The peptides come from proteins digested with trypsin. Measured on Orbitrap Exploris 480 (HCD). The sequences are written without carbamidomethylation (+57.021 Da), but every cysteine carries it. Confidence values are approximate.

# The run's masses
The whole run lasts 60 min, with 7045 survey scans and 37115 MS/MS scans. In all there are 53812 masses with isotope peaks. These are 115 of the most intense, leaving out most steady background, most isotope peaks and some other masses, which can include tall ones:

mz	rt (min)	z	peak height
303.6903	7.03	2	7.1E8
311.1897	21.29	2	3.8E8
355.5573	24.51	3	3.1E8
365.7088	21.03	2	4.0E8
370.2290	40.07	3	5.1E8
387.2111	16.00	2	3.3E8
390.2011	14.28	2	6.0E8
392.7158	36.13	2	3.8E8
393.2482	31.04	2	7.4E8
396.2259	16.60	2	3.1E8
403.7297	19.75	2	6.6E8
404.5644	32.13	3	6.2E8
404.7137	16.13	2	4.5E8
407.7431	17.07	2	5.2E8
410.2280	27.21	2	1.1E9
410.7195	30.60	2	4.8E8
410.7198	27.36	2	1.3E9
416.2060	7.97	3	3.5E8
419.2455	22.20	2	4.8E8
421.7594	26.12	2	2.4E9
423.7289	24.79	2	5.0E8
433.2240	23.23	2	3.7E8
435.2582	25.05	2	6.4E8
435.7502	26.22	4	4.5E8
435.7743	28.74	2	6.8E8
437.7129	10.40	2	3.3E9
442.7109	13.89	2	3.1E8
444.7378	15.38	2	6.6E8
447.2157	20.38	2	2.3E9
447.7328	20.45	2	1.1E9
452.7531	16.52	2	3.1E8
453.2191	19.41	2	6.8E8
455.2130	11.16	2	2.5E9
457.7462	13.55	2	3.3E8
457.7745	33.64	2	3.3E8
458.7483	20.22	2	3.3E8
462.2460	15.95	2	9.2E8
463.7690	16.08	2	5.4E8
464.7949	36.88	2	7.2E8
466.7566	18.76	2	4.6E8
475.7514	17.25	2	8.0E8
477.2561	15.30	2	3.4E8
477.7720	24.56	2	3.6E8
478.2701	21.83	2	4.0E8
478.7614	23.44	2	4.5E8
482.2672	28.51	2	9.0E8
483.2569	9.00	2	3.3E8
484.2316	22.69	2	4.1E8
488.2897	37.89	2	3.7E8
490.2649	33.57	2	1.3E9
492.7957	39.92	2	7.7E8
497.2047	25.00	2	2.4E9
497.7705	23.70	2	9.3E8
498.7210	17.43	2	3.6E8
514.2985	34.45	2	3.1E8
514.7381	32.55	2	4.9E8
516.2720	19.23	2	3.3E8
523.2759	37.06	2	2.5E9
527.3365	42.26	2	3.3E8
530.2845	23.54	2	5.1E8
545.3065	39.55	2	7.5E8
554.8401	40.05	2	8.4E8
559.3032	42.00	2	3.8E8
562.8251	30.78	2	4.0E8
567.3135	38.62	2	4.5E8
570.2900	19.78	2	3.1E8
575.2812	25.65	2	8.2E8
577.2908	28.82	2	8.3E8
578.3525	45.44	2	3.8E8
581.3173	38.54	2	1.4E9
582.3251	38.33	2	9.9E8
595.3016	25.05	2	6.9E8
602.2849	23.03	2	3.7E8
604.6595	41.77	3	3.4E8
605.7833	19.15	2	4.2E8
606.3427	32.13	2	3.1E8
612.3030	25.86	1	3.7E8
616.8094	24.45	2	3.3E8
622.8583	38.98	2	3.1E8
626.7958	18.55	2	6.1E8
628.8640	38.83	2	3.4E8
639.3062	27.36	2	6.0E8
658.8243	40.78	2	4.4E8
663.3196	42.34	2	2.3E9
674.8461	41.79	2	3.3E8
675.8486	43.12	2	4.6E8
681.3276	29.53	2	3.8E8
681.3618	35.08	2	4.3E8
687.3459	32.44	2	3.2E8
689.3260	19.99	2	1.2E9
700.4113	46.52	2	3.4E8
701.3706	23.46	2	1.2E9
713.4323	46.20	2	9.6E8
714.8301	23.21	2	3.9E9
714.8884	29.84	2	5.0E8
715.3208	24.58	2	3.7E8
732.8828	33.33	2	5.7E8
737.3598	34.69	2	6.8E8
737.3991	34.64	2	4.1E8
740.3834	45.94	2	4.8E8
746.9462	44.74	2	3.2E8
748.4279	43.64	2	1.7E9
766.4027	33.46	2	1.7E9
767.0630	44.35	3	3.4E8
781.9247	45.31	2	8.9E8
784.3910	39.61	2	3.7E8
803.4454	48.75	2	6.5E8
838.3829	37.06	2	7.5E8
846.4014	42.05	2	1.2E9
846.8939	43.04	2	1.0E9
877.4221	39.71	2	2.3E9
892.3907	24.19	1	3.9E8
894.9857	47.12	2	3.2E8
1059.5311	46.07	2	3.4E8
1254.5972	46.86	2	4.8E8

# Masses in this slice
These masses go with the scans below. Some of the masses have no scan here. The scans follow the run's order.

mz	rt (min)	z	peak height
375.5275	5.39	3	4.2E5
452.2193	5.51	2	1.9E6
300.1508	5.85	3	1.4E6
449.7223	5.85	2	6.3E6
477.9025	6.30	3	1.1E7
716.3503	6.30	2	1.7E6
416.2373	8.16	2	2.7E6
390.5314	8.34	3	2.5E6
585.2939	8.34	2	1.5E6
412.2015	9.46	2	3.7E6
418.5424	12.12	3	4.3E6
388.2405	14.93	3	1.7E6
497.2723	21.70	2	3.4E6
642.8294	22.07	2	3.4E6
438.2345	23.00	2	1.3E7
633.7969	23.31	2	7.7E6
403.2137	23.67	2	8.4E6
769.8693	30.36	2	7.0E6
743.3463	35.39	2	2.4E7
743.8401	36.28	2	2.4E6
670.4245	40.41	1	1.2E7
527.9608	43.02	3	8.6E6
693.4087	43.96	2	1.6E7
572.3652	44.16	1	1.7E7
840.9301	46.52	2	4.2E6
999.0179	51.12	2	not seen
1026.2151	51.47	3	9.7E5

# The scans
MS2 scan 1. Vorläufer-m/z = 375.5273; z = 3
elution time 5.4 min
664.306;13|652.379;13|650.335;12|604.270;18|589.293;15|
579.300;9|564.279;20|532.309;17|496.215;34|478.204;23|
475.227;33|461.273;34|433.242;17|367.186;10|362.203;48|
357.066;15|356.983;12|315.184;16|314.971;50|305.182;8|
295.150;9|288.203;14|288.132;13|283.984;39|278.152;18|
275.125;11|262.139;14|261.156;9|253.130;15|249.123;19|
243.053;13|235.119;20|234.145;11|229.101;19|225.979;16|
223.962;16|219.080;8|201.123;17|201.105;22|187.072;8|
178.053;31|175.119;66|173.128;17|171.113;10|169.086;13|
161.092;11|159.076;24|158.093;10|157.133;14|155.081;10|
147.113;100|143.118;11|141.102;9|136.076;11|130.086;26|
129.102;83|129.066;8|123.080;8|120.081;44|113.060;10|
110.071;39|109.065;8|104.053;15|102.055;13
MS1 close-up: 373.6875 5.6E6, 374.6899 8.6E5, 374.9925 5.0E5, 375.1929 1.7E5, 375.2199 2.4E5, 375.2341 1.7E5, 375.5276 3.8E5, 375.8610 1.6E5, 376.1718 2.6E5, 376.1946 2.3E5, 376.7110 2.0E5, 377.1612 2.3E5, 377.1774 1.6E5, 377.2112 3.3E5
Proposed peptide: PHSSSPAVGSAK (secure)
Annotation: 110.071 H immonium; 129.102 y1-H2O; 130.086 y1-NH3; 147.113 y1; 201.123 y2-NH3; 235.119 b2; 288.132 b6-H2O++; 305.182 y3; 315.184 y7++; 362.203 y4; 461.273 y5; 478.204 b5-H2O; 496.215 b5; 532.309 y6; 664.306 b7

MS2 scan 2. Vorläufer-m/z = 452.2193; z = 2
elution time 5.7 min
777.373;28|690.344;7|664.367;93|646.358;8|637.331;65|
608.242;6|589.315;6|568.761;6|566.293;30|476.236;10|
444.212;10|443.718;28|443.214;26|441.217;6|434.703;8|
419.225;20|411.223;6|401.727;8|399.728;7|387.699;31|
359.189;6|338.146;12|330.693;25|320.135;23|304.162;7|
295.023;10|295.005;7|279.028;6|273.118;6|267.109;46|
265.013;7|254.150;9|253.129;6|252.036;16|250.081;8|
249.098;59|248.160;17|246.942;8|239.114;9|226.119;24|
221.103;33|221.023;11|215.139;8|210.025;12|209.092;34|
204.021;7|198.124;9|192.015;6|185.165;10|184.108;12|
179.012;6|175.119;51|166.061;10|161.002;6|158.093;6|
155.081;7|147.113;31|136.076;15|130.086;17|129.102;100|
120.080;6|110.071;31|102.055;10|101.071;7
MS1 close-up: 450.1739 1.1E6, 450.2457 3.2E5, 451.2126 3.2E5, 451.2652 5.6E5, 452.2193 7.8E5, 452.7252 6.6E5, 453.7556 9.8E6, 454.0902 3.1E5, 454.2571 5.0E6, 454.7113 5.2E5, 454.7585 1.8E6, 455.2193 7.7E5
Proposed peptide: Q(deam)HAFGNTK (secure)
Annotation: 102.055 a1; 110.071 H immonium; 120.080 F immonium; 129.102 y1-H2O; 130.086 y1-NH3; 147.113 y1; 239.114 a2; 248.160 y2; 249.098 b2-H2O; 250.081 b2-NH3; 267.109 b2; 273.118 GNT internal; 320.135 b3-H2O; 338.146 b3; 387.699 y7++; 419.225 y4; 443.214 prec-H2O++; 443.718 prec-H2O++ isotope; 566.293 y5; 637.331 y6

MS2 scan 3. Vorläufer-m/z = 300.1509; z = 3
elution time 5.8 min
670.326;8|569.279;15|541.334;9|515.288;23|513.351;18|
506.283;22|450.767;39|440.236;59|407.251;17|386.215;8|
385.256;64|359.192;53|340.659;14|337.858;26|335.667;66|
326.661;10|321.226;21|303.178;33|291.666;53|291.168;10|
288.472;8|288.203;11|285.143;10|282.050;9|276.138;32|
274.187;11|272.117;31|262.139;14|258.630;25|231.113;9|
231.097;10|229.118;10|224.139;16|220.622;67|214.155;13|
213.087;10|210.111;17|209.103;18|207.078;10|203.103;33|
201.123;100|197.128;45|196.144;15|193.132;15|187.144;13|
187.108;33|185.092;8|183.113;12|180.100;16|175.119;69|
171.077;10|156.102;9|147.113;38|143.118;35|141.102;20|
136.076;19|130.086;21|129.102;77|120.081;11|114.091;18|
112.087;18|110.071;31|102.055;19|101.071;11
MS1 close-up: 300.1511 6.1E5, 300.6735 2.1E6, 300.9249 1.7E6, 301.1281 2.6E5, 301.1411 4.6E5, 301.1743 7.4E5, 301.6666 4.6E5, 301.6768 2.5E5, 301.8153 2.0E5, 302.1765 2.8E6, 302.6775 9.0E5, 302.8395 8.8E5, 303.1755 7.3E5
Proposed peptide: DLTEHQR (secure)
Annotation: 101.071 Q immonium; 102.055 E immonium; 110.071 H immonium; 112.087 R-NH3 immonium; 175.119 y1; 201.123 a2; 220.622 y3++; 229.118 b2; 276.138 y4-H2O++; 285.143 y4++; 303.178 y2; 326.661 y5-H2O++; 335.667 y5++; 440.236 y3; 569.279 y4; 670.326 y5

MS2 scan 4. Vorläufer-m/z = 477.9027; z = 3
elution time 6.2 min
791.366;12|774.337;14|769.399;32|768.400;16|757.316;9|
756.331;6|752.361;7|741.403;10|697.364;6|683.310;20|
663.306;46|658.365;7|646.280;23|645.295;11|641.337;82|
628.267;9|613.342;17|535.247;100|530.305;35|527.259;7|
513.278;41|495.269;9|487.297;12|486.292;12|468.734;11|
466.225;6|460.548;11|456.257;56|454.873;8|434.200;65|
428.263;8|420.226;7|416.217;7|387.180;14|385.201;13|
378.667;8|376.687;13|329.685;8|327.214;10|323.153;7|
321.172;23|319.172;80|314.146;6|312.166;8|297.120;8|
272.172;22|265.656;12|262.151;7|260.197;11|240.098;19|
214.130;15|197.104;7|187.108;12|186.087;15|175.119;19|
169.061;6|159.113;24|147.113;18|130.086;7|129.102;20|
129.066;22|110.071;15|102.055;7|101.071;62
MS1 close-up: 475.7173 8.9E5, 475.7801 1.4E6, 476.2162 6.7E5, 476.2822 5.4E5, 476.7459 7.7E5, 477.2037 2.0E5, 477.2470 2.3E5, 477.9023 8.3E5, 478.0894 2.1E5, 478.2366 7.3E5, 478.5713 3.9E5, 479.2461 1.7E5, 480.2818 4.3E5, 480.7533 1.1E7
Proposed peptide: GRLEGQQQTDGSR (secure)
Annotation: 101.071 Q immonium; 102.055 E immonium; 175.119 y1; 186.087 GQ internal; 197.104 b2-NH3; 214.130 b2; 262.151 y2; 312.166 b6-H2O++; 314.146 GQQ internal; 319.172 y3; 321.172 b6++; 323.153 y6-H2O++; 327.214 b3; 376.687 b7-NH3++; 385.201 b7++; 387.180 y7-H2O++; 428.263 a4; 434.200 y4; 456.257 b4; 495.269 b5-H2O; 513.278 b5; 535.247 y5; 613.342 a6; 641.337 b6; 645.295 y6-H2O; 646.280 y6-NH3; 663.306 y6; 741.403 a7; 769.399 b7; 774.337 y7-NH3; 791.366 y7

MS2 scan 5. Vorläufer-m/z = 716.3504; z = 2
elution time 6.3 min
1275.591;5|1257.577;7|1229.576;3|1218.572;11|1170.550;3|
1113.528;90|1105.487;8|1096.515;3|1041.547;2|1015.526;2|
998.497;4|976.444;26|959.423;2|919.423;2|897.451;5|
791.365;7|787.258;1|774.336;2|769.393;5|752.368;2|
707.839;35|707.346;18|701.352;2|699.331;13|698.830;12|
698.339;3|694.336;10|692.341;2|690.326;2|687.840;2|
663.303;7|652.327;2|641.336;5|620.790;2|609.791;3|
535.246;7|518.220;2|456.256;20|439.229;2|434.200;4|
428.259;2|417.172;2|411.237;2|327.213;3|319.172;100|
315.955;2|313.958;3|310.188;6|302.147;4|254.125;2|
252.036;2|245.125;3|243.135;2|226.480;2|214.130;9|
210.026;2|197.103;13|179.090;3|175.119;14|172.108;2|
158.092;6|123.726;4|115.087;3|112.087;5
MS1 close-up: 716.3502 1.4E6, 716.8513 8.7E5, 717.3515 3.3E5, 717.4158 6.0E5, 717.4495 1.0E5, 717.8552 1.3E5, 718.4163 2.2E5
The same neutral mass as scan 4, at another charge and at about the same time. Recurring here: that scan's b6, b7, y1, y3, y4, y5, y6 and y7.
Proposed peptide: GRLEGQQQTDGSR (secure)
Annotation: 112.087 R-NH3 immonium; 158.092 y1-NH3; 175.119 y1; 197.103 b2-NH3; 214.130 b2; 243.135 LE internal; 245.125 y2-NH3; 302.147 y3-NH3; 310.188 b3-NH3; 319.172 y3; 327.213 b3; 417.172 y4-NH3; 428.259 a4; 434.200 y4; 439.229 b4-NH3; 456.256 b4; 518.220 y5-NH3; 535.246 y5; 609.791 y11++; 641.336 b6; 663.303 y6; 687.840 y12++; 707.346 prec-H2O++; 707.839 prec-NH3++; 752.368 b7-NH3; 769.393 b7; 774.336 y7-NH3; 791.365 y7; 897.451 b8; 919.423 y8; 959.423 y9-NH3; 976.444 y9; 998.497 b9; 1105.487 y10; 1113.528 b10; 1170.550 b11; 1218.572 y11; 1257.577 b12

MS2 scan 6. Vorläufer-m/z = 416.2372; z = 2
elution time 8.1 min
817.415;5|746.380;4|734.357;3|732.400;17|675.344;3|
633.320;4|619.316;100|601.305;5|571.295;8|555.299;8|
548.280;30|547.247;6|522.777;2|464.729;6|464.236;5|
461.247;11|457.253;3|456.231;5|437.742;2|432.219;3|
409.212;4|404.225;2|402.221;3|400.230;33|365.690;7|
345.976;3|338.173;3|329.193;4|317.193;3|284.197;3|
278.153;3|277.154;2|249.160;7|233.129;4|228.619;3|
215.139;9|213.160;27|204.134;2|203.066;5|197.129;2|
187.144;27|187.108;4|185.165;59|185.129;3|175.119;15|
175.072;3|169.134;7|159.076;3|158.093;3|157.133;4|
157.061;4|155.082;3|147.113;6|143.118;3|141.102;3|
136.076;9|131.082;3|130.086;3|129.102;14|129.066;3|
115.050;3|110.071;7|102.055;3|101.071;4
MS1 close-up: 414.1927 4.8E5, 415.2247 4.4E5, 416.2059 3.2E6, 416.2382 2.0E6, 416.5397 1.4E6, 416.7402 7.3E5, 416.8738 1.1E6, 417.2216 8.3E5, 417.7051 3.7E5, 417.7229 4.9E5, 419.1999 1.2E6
Proposed peptide: VLASGTGAR (secure)
Annotation: 101.071 GA-CO internal; 129.066 GA internal; 131.082 AS-CO internal; 157.133 LA-CO internal; 158.093 y1-NH3; 159.076 AS internal; 175.119 y1; 185.129 LA internal; 185.165 a2; 213.160 b2; 284.197 b3; 404.225 y4; 461.247 y5; 548.280 y6; 601.305 y7-H2O; 619.316 y7; 732.400 y8
Looks chimeric with: SDVQAAKDDAAR/3 at m/z 416.21, with 203.066 b2; 317.193 y3; 432.219 y4; 547.247 y5; 675.344 y6; 746.380 y7; 817.415 y8

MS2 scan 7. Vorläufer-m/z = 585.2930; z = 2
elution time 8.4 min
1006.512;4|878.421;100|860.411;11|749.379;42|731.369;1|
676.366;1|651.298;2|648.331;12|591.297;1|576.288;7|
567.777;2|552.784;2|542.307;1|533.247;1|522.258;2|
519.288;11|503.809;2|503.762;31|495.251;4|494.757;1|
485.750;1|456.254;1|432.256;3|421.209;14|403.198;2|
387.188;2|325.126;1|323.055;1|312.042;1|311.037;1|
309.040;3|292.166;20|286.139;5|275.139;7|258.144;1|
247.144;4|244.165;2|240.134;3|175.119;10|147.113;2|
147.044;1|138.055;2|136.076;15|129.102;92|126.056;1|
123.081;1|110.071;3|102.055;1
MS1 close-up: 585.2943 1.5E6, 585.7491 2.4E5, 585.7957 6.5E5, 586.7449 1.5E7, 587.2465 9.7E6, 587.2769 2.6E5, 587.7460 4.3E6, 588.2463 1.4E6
Proposed peptide: YKETESSAVR (secure)
Annotation: 102.055 E immonium; 136.076 Y immonium; 175.119 y1; 240.134 KE-H2O internal; 258.144 KE internal; 275.139 b2-NH3; 292.166 b2; 403.198 b3-H2O; 421.209 b3; 432.256 y4; 494.757 y9-H2O++; 495.251 y9-NH3++; 503.762 y9++; 519.288 y5; 522.258 b4; 576.288 prec-H2O++; 648.331 y6; 651.298 b5; 731.369 y7-H2O; 749.379 y7; 860.411 y8-H2O; 878.421 y8; 1006.512 y9

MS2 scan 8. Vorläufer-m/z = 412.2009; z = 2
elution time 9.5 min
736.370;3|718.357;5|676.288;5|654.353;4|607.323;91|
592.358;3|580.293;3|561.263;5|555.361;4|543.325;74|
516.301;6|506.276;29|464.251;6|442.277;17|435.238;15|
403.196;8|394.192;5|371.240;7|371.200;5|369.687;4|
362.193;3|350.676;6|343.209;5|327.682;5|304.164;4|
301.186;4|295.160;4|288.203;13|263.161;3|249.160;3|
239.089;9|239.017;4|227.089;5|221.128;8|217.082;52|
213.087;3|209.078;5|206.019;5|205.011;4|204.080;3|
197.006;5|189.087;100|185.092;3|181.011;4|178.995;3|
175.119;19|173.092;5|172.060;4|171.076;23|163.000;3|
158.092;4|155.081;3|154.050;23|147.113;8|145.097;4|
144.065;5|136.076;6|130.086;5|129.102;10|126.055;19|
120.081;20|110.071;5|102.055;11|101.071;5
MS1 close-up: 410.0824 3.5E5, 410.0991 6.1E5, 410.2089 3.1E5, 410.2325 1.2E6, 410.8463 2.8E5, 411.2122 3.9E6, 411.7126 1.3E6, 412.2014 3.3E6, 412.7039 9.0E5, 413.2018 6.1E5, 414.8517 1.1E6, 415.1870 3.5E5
Proposed peptide: SETAM(ox)LR (secure)
Annotation: 102.055 E immonium; 145.097 TA-CO internal; 155.081 TA-H2O internal; 158.092 y1-NH3; 173.092 TA internal; 175.119 y1; 189.087 a2; 217.082 b2; 288.203 y2; 295.160 y5-H2O++; 304.164 y5++; 371.240 y3-CH4SO; 403.196 prec-H2O++; 435.238 y3; 442.277 y4-CH4SO; 506.276 y4; 543.325 y5-CH4SO; 607.323 y5; 718.357 y6-H2O; 736.370 y6

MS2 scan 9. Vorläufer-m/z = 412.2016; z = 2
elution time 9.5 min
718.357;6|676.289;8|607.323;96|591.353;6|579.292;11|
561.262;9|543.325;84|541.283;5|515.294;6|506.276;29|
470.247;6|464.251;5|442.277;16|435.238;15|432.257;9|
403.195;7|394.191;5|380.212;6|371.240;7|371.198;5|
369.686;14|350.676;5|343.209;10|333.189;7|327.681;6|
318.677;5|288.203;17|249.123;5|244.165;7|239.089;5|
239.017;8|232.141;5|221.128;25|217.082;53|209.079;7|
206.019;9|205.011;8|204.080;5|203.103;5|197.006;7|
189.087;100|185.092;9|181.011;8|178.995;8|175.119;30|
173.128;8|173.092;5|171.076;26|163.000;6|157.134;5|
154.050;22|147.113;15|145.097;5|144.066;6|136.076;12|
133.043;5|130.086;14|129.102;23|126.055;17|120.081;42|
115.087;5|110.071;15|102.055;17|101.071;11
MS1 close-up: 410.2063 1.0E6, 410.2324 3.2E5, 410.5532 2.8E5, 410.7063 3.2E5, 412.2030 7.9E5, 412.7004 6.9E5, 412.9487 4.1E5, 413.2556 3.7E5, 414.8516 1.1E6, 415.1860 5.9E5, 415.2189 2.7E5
The same precursor as scan 8 and at about the same time. Recurring here: scan 8's b2, y1, y2, y3, y4 and y5.
Proposed peptide: SETAM(ox)LR (secure)
Annotation: 102.055 E immonium; 175.119 y1; 189.087 a2; 217.082 b2; 288.203 y2; 371.240 y3-CH4SO; 403.195 prec-H2O++; 435.238 y3; 442.277 y4-CH4SO; 506.276 y4; 543.325 y5-CH4SO; 607.323 y5; 718.357 y6-H2O

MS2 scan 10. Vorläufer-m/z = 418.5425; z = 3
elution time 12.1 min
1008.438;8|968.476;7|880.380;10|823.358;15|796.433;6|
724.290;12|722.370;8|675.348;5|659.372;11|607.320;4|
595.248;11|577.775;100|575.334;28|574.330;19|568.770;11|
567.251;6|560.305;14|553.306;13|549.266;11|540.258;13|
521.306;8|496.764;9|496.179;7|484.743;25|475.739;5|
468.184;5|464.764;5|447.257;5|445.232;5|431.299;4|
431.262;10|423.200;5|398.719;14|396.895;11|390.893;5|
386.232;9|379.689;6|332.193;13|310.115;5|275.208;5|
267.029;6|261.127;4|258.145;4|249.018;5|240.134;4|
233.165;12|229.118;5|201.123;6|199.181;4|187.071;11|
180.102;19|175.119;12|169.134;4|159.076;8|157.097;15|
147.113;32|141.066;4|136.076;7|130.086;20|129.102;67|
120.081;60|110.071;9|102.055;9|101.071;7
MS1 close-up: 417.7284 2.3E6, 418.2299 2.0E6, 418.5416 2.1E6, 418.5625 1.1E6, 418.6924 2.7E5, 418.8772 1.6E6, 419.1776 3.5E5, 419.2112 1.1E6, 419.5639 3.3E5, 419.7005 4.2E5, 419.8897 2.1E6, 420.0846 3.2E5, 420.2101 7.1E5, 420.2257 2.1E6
Proposed peptide: VGEGDHVEVGQK (secure)
Annotation: 101.071 Q immonium; 102.055 E immonium; 110.071 H immonium; 129.102 a2; 130.086 y1-NH3; 147.113 y1; 157.097 b2; 159.076 GE-CO internal; 187.071 GE internal; 201.123 VE-CO internal; 229.118 VE internal; 258.145 a3; 310.115 GDH internal; 332.193 y3; 398.719 y7++; 431.262 y4; 475.739 y9-H2O++; 484.743 y9++; 540.258 y10-H2O++; 549.266 y10++; 560.305 y5; 567.251 a6; 568.770 y11-H2O++; 577.775 y11++; 595.248 b6; 659.372 y6; 796.433 y7; 823.358 b8; 968.476 y9

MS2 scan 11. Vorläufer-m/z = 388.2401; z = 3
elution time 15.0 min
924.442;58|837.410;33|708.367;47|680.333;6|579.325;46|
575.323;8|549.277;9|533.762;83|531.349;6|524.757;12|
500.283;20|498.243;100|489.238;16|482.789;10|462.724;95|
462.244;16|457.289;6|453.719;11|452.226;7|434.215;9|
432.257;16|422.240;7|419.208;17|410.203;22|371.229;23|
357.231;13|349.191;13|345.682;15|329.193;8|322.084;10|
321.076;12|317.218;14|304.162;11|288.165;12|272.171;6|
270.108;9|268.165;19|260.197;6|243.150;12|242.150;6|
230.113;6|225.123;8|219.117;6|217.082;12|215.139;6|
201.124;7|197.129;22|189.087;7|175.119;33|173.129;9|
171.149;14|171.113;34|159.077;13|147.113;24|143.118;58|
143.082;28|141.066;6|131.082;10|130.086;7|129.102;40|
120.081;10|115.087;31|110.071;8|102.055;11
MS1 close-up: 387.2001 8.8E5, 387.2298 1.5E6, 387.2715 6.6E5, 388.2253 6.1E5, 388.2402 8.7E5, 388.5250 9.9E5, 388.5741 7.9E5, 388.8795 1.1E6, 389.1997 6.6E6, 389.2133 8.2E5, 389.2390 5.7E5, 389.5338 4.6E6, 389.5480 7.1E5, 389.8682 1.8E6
Proposed peptide: VVVASHLGRPK (favoured)
Annotation: 110.071 H immonium; 129.102 y1-H2O; 130.086 y1-NH3; 147.113 y1; 171.149 a2; 288.165 b6-H2O++; 457.289 y4; 482.789 y9++; 500.283 b10-NH3++; 575.323 b6-H2O

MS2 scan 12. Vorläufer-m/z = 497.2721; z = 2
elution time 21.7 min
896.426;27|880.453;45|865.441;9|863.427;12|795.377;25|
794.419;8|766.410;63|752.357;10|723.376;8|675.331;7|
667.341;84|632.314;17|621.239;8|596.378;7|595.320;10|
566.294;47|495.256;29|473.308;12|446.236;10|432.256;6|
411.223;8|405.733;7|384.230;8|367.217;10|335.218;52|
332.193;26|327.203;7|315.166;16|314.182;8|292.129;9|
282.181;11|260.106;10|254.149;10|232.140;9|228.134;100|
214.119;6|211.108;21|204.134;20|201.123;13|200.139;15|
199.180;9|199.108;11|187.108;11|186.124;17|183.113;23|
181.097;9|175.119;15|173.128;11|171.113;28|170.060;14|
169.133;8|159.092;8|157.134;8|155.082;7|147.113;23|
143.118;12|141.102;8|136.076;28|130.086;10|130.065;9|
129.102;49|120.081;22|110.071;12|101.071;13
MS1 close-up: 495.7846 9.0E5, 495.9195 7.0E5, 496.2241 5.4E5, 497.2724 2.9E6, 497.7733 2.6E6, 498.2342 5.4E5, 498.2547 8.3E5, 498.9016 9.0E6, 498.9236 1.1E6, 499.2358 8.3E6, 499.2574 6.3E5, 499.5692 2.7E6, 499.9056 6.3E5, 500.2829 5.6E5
Proposed peptide: INVTAYQGK (secure)
Annotation: 101.071 Q immonium; 129.102 y1-H2O; 130.086 y1-NH3; 136.076 Y immonium; 147.113 y1; 173.128 VT-CO internal; 183.113 VT-H2O internal; 186.124 y2-H2O; 187.108 y2-NH3; 200.139 a2; 201.123 VT internal; 204.134 y2; 211.108 b2-NH3; 214.119 NV internal; 228.134 b2; 292.129 YQ internal; 314.182 y3-H2O; 315.166 y3-NH3; 327.203 b3; 332.193 y3; 411.223 b4-NH3; 495.256 y4; 566.294 y5; 667.341 y6; 766.410 y7; 863.427 y8-NH3; 880.453 y8

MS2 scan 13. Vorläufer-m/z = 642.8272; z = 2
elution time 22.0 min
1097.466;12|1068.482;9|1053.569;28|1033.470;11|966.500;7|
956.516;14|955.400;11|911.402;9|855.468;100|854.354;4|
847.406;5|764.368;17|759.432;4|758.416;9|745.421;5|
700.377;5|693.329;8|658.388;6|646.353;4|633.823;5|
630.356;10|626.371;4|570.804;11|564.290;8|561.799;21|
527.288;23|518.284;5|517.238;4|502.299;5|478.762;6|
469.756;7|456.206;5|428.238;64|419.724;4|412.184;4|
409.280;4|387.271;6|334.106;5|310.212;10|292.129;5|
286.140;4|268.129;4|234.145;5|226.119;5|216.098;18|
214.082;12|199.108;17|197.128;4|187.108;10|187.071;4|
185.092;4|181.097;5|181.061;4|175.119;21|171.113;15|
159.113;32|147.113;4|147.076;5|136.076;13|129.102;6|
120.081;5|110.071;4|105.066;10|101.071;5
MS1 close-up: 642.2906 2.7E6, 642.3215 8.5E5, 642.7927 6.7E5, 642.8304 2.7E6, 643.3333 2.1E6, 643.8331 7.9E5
Proposed peptide: GSSPTPQQDLVR (probable)
Annotation: 101.071 Q immonium; 171.113 PT-CO internal; 175.119 y1; 181.097 PT-H2O internal; 185.092 SP internal; 199.108 PT internal; 214.082 b3-H2O; 226.119 PQ internal; 268.129 SPT-H2O internal; 286.140 SPT internal; 387.271 y3; 412.184 b5-H2O; 419.724 y7-NH3++; 428.238 y7++; 469.756 y8-H2O++; 478.762 y8++; 502.299 y4; 518.284 y9-H2O++; 527.288 y9++; 561.799 y10-H2O++; 570.804 y10++; 630.356 y5; 633.823 prec-H2O++; 758.416 y6; 855.468 y7; 956.516 y8; 1053.569 y9
Looks chimeric with: SVGEM(ox)AENQFR/2 at m/z 642.29, with 187.108 b2; 564.290 y4; 693.329 y5; 764.368 y6; 911.402 y7; 1097.466 y9

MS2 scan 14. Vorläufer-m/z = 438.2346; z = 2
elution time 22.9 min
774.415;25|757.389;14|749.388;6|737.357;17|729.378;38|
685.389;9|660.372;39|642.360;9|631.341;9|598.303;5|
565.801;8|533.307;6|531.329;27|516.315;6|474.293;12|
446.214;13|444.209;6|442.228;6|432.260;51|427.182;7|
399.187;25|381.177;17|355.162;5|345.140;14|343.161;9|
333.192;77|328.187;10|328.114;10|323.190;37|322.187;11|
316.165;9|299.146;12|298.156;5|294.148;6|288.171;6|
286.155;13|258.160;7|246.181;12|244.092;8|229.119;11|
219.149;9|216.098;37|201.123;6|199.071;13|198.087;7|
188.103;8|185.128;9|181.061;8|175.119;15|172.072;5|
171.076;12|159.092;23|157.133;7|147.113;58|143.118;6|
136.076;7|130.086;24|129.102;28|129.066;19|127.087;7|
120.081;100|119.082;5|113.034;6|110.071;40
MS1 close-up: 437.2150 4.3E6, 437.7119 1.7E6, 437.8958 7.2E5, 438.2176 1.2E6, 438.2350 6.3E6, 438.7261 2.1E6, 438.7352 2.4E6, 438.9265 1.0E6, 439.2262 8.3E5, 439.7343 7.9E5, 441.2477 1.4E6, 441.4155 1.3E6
Proposed peptide: TNEVVWK (secure)
Annotation: 129.102 y1-H2O; 130.086 y1-NH3; 147.113 y1; 159.092 W immonium; 188.103 a2; 198.087 b2-H2O; 199.071 b2-NH3; 201.123 EV-CO internal; 216.098 b2; 229.119 EV internal; 244.092 NE internal; 258.160 VW-CO internal; 286.155 VW internal; 316.165 y2-NH3; 328.114 b3-NH3; 328.187 EVV internal; 333.192 y2; 343.161 NEV internal; 345.140 b3; 427.182 b4-NH3; 432.260 y3; 442.228 NEVV internal; 444.209 b4; 531.329 y4; 642.360 y5-H2O; 660.372 y5; 757.389 y6-NH3; 774.415 y6

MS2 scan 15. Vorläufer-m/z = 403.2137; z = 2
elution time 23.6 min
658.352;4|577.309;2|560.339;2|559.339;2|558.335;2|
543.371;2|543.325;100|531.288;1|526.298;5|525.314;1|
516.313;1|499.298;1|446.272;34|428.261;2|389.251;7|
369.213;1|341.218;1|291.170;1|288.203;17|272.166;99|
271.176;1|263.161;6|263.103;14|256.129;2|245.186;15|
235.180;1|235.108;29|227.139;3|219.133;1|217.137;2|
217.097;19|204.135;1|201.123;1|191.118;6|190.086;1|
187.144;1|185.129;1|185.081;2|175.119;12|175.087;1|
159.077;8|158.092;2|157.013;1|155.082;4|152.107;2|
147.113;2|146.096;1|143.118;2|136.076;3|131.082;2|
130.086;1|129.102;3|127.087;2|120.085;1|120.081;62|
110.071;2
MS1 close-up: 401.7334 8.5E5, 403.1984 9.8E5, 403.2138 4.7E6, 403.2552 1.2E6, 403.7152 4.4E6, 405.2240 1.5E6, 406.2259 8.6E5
Proposed peptide: FDPGTIR (secure)
Annotation: 120.081 F immonium; 127.087 PG-CO internal; 131.082 GT-CO internal; 155.082 PG internal; 158.092 y1-NH3; 159.077 GT internal; 175.119 y1; 235.108 a2; 256.129 PGT internal; 263.103 b2; 263.161 y5-H2O++; 271.176 y2-NH3; 272.166 y5++; 288.203 y2; 369.213 PGTI internal; 389.251 y3; 428.261 y4-H2O; 446.272 y4; 525.314 y5-H2O; 526.298 y5-NH3; 543.325 y5; 658.352 y6

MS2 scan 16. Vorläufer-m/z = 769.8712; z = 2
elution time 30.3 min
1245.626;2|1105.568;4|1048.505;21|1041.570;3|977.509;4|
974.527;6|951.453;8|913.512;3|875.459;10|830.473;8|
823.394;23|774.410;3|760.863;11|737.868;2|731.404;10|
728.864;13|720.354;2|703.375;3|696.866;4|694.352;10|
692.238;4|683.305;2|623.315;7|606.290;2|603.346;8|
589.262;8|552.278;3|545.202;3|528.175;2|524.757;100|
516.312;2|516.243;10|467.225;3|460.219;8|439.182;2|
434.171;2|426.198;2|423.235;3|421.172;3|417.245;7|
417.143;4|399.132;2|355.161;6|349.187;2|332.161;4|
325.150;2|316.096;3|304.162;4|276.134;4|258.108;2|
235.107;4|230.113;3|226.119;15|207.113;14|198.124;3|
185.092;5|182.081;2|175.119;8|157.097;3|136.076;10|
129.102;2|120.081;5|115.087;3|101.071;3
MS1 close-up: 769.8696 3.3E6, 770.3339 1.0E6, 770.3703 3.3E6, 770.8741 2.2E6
Proposed peptide: QTGM(ox)QM(ox)VQSVLER (secure)
Annotation: 101.071 a1; 175.119 y1; 230.113 b2; 304.162 y2; 417.143 b4-NH3; 417.245 y3; 434.171 b4; 516.312 y4; 545.202 b5-NH3; 603.346 y5; 692.238 b6-NH3; 731.404 y6; 737.868 prec-CH4SO++; 760.863 prec-H2O++; 830.473 y7; 913.512 y8-CH4SO; 977.509 y8; 1041.570 y9-CH4SO; 1105.568 y9; 1245.626 y11-CH4SO

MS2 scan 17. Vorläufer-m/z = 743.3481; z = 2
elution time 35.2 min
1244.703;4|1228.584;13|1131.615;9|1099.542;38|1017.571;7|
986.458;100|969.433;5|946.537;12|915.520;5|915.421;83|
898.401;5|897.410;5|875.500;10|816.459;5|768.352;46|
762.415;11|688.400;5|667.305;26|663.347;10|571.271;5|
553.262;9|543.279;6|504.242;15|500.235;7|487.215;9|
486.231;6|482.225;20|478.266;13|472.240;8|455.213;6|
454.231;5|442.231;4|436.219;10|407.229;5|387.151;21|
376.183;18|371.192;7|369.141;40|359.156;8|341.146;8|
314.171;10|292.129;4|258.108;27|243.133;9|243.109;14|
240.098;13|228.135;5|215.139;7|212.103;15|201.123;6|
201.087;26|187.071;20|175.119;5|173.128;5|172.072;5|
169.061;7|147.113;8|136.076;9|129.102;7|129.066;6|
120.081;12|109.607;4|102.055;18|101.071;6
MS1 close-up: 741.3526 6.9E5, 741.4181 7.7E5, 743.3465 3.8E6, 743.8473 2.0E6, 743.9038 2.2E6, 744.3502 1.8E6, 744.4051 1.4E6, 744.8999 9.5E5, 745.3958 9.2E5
Proposed peptide: EGAELAFTYQNDK (secure)
Annotation: 101.071 Q immonium; 102.055 a1; 120.081 F immonium; 129.066 GA internal; 129.102 y1-H2O; 136.076 Y immonium; 147.113 y1; 169.061 b2-H2O; 187.071 b2; 201.087 AE internal; 215.139 EL-CO internal; 240.098 b3-H2O; 243.133 EL internal; 258.108 b3; 292.129 YQ internal; 314.171 AEL internal; 359.156 y3-NH3; 369.141 b4-H2O; 371.192 GAEL internal; 376.183 y3; 387.151 b4; 472.240 a5; 482.225 b5-H2O; 486.231 y4-H2O; 487.215 y4-NH3; 500.235 b5; 504.242 y4; 543.279 a6; 553.262 b6-H2O; 571.271 b6; 667.305 y5; 768.352 y6; 897.410 y7-H2O; 898.401 y7-NH3; 915.421 y7; 969.433 y8-NH3; 986.458 y8; 1099.542 y9; 1228.584 y10
Looks chimeric with: NGALNAAIVGQPAYK/2 at m/z 743.91, with 172.072 b2; 243.109 b3; 478.266 y4; 663.347 y6; 762.415 y7; 875.500 y8; 946.537 y9; 1017.571 y10; 1131.615 y11; 1244.703 y12

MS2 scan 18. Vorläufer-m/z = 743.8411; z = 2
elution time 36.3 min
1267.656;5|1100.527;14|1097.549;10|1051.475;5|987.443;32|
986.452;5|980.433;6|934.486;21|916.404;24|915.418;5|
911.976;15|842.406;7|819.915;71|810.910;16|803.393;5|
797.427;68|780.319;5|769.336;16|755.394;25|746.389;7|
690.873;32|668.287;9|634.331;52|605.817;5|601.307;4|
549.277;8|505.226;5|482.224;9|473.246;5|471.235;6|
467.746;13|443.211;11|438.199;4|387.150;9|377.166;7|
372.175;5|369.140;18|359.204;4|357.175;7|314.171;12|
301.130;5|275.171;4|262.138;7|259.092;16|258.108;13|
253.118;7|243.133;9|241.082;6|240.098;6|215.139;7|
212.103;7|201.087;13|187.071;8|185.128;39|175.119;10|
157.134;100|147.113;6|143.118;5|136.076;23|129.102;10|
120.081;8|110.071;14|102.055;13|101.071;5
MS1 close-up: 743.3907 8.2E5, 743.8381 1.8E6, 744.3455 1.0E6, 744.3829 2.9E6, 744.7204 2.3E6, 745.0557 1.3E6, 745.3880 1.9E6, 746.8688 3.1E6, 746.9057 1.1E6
Compared with scan 17, this peptide measures about 0.99 Da heavier. Shared peaks include that scan's b2, b3, b4 and y1. Moved by the same mass: scan 17's y3 to 377.166, y4 to 505.226, y5 to 668.287, y6 to 769.336, y7 to 916.404.
Proposed peptide: EGAELAFTYQN(deam)DK (probable)
Annotation: 101.071 Q immonium; 102.055 a1; 120.081 F immonium; 129.102 y1-H2O; 136.076 Y immonium; 147.113 y1; 187.071 b2; 240.098 b3-H2O; 258.108 b3; 262.138 y2; 314.171 AEL internal; 369.140 b4-H2O; 377.166 y3; 387.150 b4; 482.224 b5-H2O; 505.226 y4; 668.287 y5; 769.336 y6; 916.404 y7; 987.443 y8; 1100.527 y9

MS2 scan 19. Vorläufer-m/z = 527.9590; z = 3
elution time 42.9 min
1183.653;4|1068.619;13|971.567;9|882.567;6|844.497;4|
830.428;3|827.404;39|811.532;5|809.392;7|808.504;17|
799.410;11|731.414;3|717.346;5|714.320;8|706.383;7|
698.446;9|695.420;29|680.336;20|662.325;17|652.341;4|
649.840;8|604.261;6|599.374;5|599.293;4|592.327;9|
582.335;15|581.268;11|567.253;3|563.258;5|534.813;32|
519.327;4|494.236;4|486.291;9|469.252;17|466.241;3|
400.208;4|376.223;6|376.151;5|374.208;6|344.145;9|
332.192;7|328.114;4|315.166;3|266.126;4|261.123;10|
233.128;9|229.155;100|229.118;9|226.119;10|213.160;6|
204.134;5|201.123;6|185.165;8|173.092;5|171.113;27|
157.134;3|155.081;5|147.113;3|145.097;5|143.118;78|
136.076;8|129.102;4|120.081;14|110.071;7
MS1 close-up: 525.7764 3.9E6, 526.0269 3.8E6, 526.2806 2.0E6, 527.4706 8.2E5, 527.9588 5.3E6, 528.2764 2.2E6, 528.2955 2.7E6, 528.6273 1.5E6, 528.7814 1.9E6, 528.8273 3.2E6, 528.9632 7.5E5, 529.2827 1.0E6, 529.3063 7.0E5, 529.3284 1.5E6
Proposed peptide: AVLDDPYILIHQGK (secure)
Annotation: 110.071 H immonium; 129.102 y1-H2O; 136.076 Y immonium; 143.118 a2; 147.113 y1; 171.113 b2; 185.165 VL-CO internal; 201.123 LD-CO internal; 204.134 y2; 213.160 VL internal; 229.118 LD internal; 233.128 PY-CO internal; 261.123 PY internal; 266.126 HQ internal; 315.166 y3-NH3; 328.114 DDP internal; 332.192 y3; 344.145 LDD internal; 374.208 PYI internal; 376.151 DPY internal; 469.252 y4; 486.291 y8++; 534.813 y9++; 582.335 y5; 592.327 y10++; 649.840 y11++; 695.420 y6; 706.383 y12++; 808.504 y7; 971.567 y8; 1068.619 y9; 1183.653 y10

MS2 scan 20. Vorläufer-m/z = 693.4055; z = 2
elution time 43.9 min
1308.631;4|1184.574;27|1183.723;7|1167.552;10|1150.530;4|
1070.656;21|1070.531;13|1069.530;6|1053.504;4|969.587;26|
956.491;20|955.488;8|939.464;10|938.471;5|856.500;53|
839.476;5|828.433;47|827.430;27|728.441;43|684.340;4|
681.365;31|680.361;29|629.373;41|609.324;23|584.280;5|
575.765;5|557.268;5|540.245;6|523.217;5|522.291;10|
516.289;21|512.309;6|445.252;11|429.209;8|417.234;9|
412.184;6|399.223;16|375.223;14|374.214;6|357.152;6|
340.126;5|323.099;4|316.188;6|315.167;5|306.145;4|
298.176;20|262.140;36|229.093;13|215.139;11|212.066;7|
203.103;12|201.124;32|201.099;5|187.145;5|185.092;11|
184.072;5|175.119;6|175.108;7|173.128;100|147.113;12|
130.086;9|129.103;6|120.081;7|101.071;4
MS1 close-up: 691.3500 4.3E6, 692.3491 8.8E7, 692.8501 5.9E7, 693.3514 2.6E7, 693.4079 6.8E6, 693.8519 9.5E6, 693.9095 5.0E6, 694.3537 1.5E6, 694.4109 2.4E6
Proposed peptide: TTLTLQVIAAAQR (secure)
Annotation: 101.071 Q immonium; 175.108 a2; 175.119 y1; 185.092 b2-H2O; 203.103 b2; 298.176 b3-H2O; 316.188 b3; 374.214 y3; 399.223 b4-H2O; 417.234 b4; 445.252 y4; 512.309 b5-H2O; 516.289 y5; 629.373 y6; 728.441 y7; 839.476 y8-NH3; 856.500 y8; 969.587 y9; 1183.723 y11
Looks chimeric with: SLNNQFASFIDK/2 at m/z 692.35, with 147.113 y1; 201.124 b2; 262.140 y2; 315.167 b3; 375.223 y3; 429.209 b4; 522.291 y4; 557.268 b5; 609.324 y5; 680.361 y6; 827.430 y7; 955.488 y8; 1069.530 y9

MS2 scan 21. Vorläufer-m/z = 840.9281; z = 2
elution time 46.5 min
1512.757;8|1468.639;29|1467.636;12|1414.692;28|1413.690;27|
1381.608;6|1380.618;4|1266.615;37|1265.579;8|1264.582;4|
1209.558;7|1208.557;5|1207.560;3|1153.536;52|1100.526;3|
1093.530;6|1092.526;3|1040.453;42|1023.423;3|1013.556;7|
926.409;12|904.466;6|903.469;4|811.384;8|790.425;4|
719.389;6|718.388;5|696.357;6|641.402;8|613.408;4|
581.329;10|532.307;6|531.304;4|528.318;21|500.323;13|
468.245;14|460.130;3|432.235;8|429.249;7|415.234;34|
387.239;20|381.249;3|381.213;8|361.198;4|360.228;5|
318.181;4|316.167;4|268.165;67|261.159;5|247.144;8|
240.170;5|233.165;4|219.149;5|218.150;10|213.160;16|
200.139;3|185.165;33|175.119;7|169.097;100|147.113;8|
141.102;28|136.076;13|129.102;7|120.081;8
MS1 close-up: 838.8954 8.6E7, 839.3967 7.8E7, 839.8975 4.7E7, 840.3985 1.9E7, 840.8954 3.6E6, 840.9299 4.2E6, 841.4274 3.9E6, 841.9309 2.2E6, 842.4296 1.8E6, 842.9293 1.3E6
Proposed peptide: PAVFLLNDDDLSYAK (secure)
Annotation: 120.081 F immonium; 129.102 y1-H2O; 136.076 Y immonium; 141.102 a2; 147.113 y1; 169.097 b2; 200.139 y2-H2O; 218.150 y2; 219.149 VF-CO internal; 233.165 FL-CO internal; 240.170 a3; 247.144 VF internal; 261.159 FL internal; 268.165 b3; 318.181 AVF internal; 360.228 VFL internal; 381.213 y3; 387.239 a4; 415.234 b4; 460.130 NDDD internal; 468.245 y4; 500.323 a5; 528.318 b5; 581.329 y5; 613.408 a6; 641.402 b6; 696.357 y6; 811.384 y7; 926.409 y8; 1023.423 y9-NH3; 1040.453 y9; 1100.526 b10; 1153.536 y10; 1266.615 y11; 1413.690 y12; 1414.692 y12 isotope; 1512.757 y13

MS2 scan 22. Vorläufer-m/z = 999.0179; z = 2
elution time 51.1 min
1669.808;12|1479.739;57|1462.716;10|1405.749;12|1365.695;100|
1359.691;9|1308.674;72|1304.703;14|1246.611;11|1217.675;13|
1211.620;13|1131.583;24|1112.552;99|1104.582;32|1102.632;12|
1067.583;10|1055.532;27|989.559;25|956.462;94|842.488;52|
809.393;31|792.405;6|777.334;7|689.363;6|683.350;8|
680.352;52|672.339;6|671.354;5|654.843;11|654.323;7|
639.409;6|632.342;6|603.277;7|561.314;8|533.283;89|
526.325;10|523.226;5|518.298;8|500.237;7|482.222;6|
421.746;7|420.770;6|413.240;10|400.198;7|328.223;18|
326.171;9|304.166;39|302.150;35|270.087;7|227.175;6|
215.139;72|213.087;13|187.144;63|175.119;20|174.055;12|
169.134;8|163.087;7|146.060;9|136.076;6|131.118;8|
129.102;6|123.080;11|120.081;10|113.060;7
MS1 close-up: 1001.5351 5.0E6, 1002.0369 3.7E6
Proposed peptide: no peptide assigned

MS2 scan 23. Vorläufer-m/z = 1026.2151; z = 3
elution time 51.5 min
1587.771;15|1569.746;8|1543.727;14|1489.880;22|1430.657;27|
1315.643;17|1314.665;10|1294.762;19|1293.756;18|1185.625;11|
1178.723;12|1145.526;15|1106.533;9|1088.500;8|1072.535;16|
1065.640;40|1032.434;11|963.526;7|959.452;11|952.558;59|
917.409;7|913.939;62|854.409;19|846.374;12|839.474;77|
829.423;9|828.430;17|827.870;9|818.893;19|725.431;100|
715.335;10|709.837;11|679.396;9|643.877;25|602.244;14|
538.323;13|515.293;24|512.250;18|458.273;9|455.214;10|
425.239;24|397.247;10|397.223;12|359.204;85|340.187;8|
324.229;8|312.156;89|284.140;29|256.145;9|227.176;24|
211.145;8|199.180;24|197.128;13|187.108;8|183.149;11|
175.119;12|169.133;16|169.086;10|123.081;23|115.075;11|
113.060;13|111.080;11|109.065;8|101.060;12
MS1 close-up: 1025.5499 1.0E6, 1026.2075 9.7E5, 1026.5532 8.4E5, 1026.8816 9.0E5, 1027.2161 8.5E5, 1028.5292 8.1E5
Proposed peptide: ILPIEDM(ox)PFLEDGTPVDIILNPLGVPSR (secure)
Annotation: 169.133 PV-CO internal; 175.119 y1; 183.149 LP-CO internal; 197.128 PV internal; 199.180 a2; 211.145 LP internal; 227.176 b2; 312.156 PVD internal; 324.229 b3; 340.187 PIE internal; 359.204 y3; 425.239 PVDI internal; 455.214 PIED internal; 458.273 y4; 515.293 y5; 538.323 PVDII internal; 725.431 y7; 839.474 y8; 952.558 y9; 1065.640 y10; 1072.535 b9; 1178.723 y11; 1185.625 b10; 1293.756 y12; 1294.762 y12 isotope; 1314.665 b11; 1489.880 y14; 1569.746 b14-H2O; 1587.771 b14

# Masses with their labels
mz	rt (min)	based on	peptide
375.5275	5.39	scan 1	PHSSSPAVGSAK
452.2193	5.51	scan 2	Q(deam)HAFGNTK
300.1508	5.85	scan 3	DLTEHQR
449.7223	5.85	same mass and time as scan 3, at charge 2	DLTEHQR
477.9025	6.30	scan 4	GRLEGQQQTDGSR
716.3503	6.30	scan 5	GRLEGQQQTDGSR
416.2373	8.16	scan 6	VLASGTGAR
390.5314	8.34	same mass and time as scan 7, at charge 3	YKETESSAVR
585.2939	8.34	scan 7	YKETESSAVR
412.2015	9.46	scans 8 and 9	SETAM(ox)LR
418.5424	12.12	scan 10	VGEGDHVEVGQK
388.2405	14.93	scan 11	VVVASHLGRPK (uncertain)
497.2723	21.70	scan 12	INVTAYQGK
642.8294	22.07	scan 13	GSSPTPQQDLVR
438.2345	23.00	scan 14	TNEVVWK
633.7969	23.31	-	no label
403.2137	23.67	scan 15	FDPGTIR
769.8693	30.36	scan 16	QTGM(ox)QM(ox)VQSVLER
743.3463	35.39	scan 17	EGAELAFTYQNDK
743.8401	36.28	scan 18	EGAELAFTYQN(deam)DK
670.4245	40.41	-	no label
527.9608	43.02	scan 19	AVLDDPYILIHQGK
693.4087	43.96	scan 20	TTLTLQVIAAAQR
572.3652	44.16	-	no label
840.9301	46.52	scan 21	PAVFLLNDDDLSYAK
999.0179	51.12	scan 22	no label
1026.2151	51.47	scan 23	ILPIEDM(ox)PFLEDGTPVDIILNPLGVPSR